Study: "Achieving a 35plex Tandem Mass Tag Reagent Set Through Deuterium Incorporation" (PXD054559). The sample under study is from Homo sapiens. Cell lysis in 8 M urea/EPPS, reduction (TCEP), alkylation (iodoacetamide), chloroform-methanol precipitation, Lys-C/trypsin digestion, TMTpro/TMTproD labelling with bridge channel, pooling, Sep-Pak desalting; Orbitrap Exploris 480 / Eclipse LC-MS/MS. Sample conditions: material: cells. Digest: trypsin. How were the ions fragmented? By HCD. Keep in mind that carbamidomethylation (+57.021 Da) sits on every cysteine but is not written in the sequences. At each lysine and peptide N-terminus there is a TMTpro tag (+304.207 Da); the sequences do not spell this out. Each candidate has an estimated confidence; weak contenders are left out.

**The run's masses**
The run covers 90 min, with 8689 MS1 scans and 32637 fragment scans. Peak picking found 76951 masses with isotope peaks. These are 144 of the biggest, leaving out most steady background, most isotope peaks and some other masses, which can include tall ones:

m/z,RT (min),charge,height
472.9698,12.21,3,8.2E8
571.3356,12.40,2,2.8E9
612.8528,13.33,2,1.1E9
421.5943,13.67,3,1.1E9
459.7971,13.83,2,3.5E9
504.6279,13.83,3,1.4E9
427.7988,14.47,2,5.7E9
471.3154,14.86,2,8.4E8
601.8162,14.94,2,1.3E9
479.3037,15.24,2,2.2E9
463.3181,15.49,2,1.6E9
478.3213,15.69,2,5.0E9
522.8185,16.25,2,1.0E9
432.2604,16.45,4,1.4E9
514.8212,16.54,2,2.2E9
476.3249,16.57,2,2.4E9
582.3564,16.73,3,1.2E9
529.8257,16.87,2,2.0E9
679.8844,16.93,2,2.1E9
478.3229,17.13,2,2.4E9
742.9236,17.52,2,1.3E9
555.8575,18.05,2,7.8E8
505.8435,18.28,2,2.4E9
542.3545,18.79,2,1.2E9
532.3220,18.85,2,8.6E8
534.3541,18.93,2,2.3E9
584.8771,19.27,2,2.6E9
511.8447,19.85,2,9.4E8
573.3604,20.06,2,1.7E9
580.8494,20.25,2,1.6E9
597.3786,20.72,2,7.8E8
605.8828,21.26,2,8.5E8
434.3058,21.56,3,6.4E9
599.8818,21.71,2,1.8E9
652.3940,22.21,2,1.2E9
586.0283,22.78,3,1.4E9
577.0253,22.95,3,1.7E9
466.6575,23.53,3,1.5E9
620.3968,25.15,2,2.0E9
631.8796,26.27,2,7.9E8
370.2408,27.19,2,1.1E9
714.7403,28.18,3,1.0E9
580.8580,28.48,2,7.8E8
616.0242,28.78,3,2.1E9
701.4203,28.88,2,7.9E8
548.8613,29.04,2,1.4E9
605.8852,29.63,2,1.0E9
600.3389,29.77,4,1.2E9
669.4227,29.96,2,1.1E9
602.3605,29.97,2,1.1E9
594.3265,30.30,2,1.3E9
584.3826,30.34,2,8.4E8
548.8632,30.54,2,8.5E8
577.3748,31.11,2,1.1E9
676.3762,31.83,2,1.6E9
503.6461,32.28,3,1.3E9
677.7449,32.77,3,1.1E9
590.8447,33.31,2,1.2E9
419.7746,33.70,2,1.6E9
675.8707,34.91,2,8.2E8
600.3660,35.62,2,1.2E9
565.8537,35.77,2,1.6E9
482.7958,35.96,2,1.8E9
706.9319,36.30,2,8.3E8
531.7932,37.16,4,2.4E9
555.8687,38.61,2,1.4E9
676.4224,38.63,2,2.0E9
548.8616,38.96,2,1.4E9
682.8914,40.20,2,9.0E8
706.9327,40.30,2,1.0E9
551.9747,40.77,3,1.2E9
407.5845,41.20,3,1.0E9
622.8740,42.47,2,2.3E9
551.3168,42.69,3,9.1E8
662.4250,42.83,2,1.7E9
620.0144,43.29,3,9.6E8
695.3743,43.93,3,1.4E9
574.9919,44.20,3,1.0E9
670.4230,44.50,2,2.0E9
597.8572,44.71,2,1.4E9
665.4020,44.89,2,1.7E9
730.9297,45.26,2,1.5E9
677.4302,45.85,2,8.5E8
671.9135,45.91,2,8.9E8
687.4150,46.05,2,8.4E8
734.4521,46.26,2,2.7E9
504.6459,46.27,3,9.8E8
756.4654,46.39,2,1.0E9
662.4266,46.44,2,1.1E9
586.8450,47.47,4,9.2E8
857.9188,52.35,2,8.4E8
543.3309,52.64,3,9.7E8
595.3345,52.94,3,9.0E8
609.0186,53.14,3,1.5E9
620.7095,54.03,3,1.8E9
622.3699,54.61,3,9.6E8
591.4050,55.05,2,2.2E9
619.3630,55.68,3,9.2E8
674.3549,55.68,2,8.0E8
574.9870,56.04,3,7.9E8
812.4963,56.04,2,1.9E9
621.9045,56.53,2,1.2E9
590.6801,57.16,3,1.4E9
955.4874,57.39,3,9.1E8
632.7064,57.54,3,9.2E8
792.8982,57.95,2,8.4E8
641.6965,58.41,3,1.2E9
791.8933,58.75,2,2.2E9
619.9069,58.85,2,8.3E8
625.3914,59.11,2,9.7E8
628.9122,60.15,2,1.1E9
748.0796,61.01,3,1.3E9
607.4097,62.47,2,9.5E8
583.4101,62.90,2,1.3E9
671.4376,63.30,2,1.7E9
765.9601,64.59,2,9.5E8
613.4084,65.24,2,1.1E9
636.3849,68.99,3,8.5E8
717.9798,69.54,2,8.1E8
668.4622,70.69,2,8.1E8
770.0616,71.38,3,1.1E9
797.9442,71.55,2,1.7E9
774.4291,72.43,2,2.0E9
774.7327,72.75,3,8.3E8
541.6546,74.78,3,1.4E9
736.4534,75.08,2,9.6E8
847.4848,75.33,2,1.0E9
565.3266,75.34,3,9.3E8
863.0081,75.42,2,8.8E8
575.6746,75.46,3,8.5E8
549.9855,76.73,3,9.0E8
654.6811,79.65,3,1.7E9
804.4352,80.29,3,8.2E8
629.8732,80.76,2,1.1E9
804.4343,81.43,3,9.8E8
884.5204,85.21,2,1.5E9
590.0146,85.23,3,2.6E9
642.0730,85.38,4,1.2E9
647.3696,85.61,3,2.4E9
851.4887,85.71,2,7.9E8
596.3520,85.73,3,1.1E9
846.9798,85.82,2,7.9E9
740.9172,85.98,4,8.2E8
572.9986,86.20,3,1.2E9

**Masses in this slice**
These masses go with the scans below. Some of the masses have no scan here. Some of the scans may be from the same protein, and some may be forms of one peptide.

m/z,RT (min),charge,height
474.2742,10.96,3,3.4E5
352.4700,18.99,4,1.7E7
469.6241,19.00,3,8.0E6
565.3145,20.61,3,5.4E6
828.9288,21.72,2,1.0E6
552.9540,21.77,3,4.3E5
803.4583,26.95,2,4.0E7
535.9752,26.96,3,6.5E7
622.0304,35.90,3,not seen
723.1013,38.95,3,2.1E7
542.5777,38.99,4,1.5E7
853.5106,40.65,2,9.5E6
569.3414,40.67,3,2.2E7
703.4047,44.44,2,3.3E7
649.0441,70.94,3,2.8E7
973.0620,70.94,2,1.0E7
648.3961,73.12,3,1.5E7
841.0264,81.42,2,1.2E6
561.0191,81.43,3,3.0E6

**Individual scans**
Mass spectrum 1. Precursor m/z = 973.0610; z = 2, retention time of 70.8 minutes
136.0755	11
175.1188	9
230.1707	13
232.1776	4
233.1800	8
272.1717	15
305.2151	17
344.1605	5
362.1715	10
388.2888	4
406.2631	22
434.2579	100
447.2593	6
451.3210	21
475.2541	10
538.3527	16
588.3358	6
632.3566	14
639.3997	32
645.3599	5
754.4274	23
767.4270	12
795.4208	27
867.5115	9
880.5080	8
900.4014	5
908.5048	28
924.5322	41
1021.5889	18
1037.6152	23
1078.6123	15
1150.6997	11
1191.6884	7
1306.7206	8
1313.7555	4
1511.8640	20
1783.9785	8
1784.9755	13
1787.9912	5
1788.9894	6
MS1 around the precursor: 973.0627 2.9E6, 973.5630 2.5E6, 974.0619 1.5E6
Likeliest peptide: EPTYLLGIDTSK
Match confidence: 0.99
Fragment ions:
451.3210	y1
538.3527	y2
639.3997	y3
754.4274	y4
867.5115	y5
924.5322	y6
1037.6152	y7
1150.6997	y8
1313.7555	y9
1511.8640	y11
434.2579	b1
632.3566	b3
795.4208	b4
908.5048	b5
1021.5889	b6
1078.6123	b7
1191.6884	b8
1306.7206	b9
406.2631	a1
767.4270	a4
880.5080	a5
344.1605	int. PTY-18
362.1715	int. PTY
447.2593	int. YLLG
475.2541	int. PTYL
588.3358	int. PTYLL
645.3599	int. PTYLLG
136.0755	imm(Y)
305.2151	intact tag

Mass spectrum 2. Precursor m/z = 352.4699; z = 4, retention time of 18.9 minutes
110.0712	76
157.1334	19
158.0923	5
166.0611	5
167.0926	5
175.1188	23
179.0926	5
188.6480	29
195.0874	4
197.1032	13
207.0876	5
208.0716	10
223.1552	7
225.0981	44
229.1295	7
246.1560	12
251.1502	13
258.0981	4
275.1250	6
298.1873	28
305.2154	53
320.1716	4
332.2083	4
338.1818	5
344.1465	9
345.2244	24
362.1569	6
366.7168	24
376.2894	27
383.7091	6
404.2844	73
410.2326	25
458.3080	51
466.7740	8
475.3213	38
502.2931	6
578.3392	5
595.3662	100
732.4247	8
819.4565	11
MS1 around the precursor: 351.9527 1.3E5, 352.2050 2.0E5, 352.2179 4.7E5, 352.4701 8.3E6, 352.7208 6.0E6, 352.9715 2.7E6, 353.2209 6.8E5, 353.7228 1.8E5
Likeliest peptide: VALSHHLVAR
Match confidence: 0.99
Fragment ions:
175.1188	y1
246.1560	y2
345.2244	y3
458.3080	y4
595.3662	y5
298.1873	y5(2+)
732.4247	y6
366.7168	y6(2+)
819.4565	y7
410.2326	y7(2+)
466.7740	y8(2+)
502.2931	y9(2+)
404.2844	b1
475.3213	b2
158.0923	y1-17
229.1295	y2-17
578.3392	y5-17
376.2894	a1
197.1032	int. SH-28
207.0876	int. SH-18
223.1552	int. HL-28
225.0981	int. SH
251.1502	int. HL
275.1250	int. HH
320.1716	int. LSH-18
338.1818	int. LSH
344.1465	int. SHH-18
362.1569	int. SHH
110.0712	imm(H)
305.2154	intact tag

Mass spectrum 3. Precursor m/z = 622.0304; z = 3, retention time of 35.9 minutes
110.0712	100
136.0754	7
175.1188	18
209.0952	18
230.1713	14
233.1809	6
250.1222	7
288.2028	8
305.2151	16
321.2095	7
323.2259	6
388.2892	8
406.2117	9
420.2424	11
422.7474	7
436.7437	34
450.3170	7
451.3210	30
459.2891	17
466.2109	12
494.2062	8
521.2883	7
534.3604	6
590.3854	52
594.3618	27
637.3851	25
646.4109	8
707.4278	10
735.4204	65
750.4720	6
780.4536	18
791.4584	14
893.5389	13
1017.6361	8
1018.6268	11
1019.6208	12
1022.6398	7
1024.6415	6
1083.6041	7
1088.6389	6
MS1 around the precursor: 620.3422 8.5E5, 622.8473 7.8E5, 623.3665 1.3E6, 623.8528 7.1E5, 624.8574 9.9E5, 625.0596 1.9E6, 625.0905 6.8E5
Likeliest peptide: TDTLHVIGGTNK
Match confidence: 0.98
Fragment ions:
451.3210	y1
780.4536	y5
893.5389	y6
521.2883	b2
735.4204	b4
436.7437	b5(2+)
707.4278	a4
110.0712	imm(H)
305.2151	intact tag

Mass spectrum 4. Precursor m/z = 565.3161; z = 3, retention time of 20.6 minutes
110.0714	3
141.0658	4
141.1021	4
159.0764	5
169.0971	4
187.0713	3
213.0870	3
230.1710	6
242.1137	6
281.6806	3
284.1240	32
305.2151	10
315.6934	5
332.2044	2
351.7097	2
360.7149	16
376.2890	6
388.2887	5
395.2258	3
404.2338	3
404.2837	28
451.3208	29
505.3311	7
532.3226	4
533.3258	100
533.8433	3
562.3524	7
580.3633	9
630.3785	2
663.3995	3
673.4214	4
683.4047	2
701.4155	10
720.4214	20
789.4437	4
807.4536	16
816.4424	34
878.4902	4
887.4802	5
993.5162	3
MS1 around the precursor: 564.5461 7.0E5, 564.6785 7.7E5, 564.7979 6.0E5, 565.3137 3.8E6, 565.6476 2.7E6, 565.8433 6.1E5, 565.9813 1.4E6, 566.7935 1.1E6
Likeliest peptide: ALSSGSGSEYK
Match confidence: 0.35
Competing matches: ALSSGSGESYK 0.20; ALSSGSGSYEK 0.10
These differ by one swap of neighbours.
Fragment ions for the leading candidate:
451.3208	y1
887.4802	y5
663.3995	b4
720.4214	b5
807.4536	b6
789.4437	b6-18
305.2151	intact tag

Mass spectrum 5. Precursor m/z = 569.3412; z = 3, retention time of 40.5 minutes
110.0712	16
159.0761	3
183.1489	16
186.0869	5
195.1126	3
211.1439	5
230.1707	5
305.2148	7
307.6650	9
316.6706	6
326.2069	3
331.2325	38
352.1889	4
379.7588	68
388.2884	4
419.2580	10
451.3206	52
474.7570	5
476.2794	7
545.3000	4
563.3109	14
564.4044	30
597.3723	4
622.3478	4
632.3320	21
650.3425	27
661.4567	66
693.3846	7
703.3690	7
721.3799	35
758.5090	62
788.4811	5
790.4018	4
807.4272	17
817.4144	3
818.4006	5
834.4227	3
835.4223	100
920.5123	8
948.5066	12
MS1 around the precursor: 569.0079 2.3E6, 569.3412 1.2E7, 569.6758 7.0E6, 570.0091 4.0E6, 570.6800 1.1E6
Likeliest peptide: NGSSANIPPLK
Match confidence: 0.99
Fragment ions:
451.3206	y1
564.4044	y2
661.4567	y3
331.2325	y3(2+)
758.5090	y4
379.7588	y4(2+)
419.2580	b1
476.2794	b2
563.3109	b3
650.3425	b4
721.3799	b5
835.4223	b6
948.5066	b7
545.3000	b3-18
632.3320	b4-18
703.3690	b5-18
817.4144	b6-18
818.4006	b6-17
622.3478	a4
693.3846	a5
807.4272	a6
920.5123	a7
159.0761	int. SA
183.1489	int. IP-28
186.0869	int. AN
195.1126	int. PP
211.1439	int. IP
305.2148	intact tag

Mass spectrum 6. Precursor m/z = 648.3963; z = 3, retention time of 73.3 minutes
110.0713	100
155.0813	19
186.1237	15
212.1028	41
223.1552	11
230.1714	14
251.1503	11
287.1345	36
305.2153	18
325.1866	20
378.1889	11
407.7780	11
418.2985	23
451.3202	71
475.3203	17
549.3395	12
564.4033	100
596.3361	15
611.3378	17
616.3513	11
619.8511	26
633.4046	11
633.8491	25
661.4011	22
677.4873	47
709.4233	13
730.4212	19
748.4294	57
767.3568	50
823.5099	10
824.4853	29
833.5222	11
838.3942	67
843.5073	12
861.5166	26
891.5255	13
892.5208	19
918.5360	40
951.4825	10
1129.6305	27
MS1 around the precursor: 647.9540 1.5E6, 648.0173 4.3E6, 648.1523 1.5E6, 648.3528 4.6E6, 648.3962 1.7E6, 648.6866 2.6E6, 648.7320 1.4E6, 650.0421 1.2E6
Likeliest peptide: LGWSIGPNHLIK
Match confidence: 0.99
Fragment ions:
451.3202	y1
564.4033	y2
677.4873	y3
407.7780	y4(2+)
418.2985	b1
475.3203	b2
661.4011	b3
748.4294	b4
861.5166	b5
918.5360	b6
1129.6305	b8
633.8491	b9(2+)
730.4212	b4-18
843.5073	b5-18
633.4046	a3
833.5222	a5
155.0813	int. GP
212.1028	int. PN
223.1552	int. HL-28
251.1503	int. HL
110.0713	imm(H)
305.2153	intact tag

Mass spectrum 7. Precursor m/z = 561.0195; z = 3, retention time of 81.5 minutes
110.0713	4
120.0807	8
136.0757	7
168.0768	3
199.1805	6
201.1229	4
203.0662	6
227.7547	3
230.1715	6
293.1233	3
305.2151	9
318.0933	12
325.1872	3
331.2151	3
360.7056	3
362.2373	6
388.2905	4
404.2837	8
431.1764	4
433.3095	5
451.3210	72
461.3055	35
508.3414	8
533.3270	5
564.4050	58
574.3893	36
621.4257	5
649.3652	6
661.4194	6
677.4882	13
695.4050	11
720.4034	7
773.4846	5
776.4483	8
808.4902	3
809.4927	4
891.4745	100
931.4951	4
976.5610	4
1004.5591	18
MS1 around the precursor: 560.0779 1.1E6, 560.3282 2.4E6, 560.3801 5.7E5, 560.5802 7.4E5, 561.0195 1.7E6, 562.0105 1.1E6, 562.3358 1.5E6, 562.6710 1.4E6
Likeliest peptide: GVLSDDLLLK
Match confidence: 0.99
Fragment ions:
451.3210	y1
564.4050	y2
677.4882	y3
362.2373	b1
461.3055	b2
574.3893	b3
661.4194	b4
776.4483	b5
891.4745	b6
1004.5591	b7
433.3095	a2
976.5610	a7
201.1229	int. LS
203.0662	int. SD
318.0933	int. SDD
431.1764	int. LSDD
305.2151	intact tag

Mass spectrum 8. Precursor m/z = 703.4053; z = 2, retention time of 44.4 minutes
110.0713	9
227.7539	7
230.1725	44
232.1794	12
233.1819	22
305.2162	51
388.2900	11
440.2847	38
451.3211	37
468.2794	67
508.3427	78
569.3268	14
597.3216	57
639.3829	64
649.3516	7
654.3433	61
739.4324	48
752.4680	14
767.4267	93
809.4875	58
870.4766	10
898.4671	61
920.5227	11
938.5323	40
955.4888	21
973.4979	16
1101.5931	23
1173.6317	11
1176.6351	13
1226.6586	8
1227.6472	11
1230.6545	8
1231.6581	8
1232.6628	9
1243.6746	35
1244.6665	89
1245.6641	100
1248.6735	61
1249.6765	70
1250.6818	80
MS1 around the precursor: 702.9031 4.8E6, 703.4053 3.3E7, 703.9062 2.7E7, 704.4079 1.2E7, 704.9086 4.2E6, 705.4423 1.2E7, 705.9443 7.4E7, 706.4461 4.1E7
Likeliest peptide: YEGLMGK
Match confidence: 0.99
Fragment ions:
451.3211	y1
508.3427	y2
639.3829	y3
752.4680	y4
809.4875	y5
938.5323	y6
468.2794	b1
597.3216	b2
654.3433	b3
767.4267	b4
898.4671	b5
955.4888	b6
920.5227	y6-18
440.2847	a1
569.3268	a2
739.4324	a4
870.4766	a5
305.2162	intact tag

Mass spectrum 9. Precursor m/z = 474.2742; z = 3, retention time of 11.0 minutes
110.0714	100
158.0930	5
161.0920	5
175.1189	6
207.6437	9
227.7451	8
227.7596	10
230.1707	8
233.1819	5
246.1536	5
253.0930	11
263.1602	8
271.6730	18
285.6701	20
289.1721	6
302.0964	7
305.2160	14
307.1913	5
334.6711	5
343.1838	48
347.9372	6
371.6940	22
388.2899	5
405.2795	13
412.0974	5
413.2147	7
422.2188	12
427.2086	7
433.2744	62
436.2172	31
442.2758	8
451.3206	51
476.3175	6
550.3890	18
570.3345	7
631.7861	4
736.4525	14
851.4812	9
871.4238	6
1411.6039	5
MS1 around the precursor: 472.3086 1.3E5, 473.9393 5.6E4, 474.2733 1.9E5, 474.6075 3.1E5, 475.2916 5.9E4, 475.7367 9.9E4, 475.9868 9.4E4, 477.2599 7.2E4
Likeliest peptide: QHDGEVK
Match confidence: 0.99
Fragment ions:
451.3206	y1
550.3890	y2
736.4525	y4
851.4812	y5
433.2744	b1
570.3345	b2
285.6701	b2(2+)
343.1838	b3(2+)
371.6940	b4(2+)
871.4238	b5
436.2172	b5(2+)
334.6711	b3-17(2+)
427.2086	b5-18(2+)
405.2795	a1
253.0930	int. HD
302.0964	int. DGE
110.0714	imm(H)
305.2160	intact tag

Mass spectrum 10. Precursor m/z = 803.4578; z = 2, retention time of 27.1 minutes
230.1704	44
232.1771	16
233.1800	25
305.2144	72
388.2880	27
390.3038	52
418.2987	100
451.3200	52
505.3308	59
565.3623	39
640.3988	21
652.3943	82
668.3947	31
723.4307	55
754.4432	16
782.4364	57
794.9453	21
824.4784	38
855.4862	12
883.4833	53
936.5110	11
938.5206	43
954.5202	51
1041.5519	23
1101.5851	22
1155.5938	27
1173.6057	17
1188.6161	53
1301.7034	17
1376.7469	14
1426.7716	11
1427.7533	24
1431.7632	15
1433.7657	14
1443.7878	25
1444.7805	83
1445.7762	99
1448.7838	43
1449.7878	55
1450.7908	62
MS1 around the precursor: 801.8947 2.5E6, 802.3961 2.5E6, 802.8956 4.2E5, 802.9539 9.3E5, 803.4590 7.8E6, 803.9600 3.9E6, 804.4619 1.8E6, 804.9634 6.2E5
Likeliest peptide: LSYNTASNK
Match confidence: 0.99
Fragment ions:
451.3200	y1
565.3623	y2
652.3943	y3
723.4307	y4
824.4784	y5
938.5206	y6
1101.5851	y7
1188.6161	y8
418.2987	b1
505.3308	b2
668.3947	b3
782.4364	b4
883.4833	b5
954.5202	b6
1041.5519	b7
1155.5938	b8
936.5110	b6-18
390.3038	a1
640.3988	a3
754.4432	a4
855.4862	a5
794.9453	precursor-17(2+)
305.2144	intact tag

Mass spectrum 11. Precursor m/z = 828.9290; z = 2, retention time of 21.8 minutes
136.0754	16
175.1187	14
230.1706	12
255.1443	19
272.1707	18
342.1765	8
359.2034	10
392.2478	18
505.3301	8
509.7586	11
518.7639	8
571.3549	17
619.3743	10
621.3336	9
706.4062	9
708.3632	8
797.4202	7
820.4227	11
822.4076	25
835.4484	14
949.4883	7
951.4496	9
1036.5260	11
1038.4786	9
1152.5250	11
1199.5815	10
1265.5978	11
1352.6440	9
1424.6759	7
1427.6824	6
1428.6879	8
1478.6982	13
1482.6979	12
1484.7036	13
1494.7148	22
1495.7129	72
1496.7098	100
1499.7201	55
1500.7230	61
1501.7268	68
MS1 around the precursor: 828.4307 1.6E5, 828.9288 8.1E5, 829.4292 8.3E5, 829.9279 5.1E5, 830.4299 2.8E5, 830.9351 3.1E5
Likeliest peptide: SLNSENSYVSPR
Match confidence: 0.99
Fragment ions:
175.1187	y1
272.1707	y2
359.2034	y3
621.3336	y5
708.3632	y6
822.4076	y7
951.4496	y8
1038.4786	y9
1152.5250	y10
1265.5978	y11
392.2478	b1
505.3301	b2
619.3743	b3
706.4062	b4
835.4484	b5
949.4883	b6
1036.5260	b7
1199.5815	b8
255.1443	y2-17
342.1765	y3-17
820.4227	precursor-17(2+)
136.0754	imm(Y)

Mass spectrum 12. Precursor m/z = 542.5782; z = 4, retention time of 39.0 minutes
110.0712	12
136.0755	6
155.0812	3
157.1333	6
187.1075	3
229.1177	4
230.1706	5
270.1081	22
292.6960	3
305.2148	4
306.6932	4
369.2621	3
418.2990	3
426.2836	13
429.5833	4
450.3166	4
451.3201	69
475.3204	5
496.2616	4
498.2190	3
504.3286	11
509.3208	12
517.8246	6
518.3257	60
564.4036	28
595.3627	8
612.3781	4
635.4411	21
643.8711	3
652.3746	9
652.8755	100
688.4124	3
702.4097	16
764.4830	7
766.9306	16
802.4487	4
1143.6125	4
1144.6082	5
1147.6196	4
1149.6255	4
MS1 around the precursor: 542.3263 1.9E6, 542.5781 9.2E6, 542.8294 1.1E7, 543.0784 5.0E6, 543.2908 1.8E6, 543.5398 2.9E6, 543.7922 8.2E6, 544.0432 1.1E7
Likeliest peptide: KGGPSPGDVEAIK
Match confidence: 0.99
Fragment ions:
451.3201	y1
564.4036	y2
635.4411	y3
764.4830	y4
369.2621	b1(2+)
426.2836	b3(2+)
518.3257	b5(2+)
595.3627	b7(2+)
652.8755	b8(2+)
702.4097	b9(2+)
766.9306	b10(2+)
802.4487	b11(2+)
509.3208	b5-18(2+)
643.8711	b8-18(2+)
155.0812	int. GP
229.1177	int. VE
270.1081	int. PGD
498.2190	int. PGDVE
305.2148	intact tag

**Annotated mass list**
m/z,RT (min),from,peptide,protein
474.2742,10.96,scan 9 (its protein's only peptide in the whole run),QHDGEVK,KIF13B (rests on one peptide)
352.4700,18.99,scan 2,VALSHHLVAR,CLUH
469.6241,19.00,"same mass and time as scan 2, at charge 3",VALSHHLVAR,CLUH
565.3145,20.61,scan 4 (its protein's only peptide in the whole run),ALSSGSGSEYK (only a guess),"ACSS3, if the peptide is right (rests on one peptide)"
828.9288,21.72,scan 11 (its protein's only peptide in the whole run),SLNSENSYVSPR,MARCHF7 (rests on one peptide)
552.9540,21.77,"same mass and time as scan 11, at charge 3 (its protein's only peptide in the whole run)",SLNSENSYVSPR,MARCHF7 (rests on one peptide)
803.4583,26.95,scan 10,LSYNTASNK,RPL34
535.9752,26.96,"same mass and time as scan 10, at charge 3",LSYNTASNK,RPL34
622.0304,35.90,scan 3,TDTLHVIGGTNK,WDR89
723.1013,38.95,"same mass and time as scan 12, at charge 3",KGGPSPGDVEAIK,SNRPA1
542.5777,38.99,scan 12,KGGPSPGDVEAIK,SNRPA1
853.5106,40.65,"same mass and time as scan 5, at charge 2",NGSSANIPPLK,CLUH
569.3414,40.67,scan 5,NGSSANIPPLK,CLUH
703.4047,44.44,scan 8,YEGLMGK,HDHD5
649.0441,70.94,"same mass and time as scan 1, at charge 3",EPTYLLGIDTSK,WDR89
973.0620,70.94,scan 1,EPTYLLGIDTSK,WDR89
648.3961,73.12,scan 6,LGWSIGPNHLIK,KYAT3
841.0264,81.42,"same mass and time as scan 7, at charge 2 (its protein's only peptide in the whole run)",GVLSDDLLLK,SPATA2L (rests on one peptide)
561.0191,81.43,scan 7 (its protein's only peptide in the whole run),GVLSDDLLLK,SPATA2L (rests on one peptide)

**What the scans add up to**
- Scans 1 and 3: 2 peptides of WD repeat-containing protein 89 (WDR89, Q96FK6). These scans cover residues 22-33 and 286-297 of its 387 residues.
- Scans 2 and 5: 2 peptides of Clustered mitochondria protein homolog (CLUH, O75153). These scans cover residues 1145-1154 and 1214-1224 of its 1309 residues.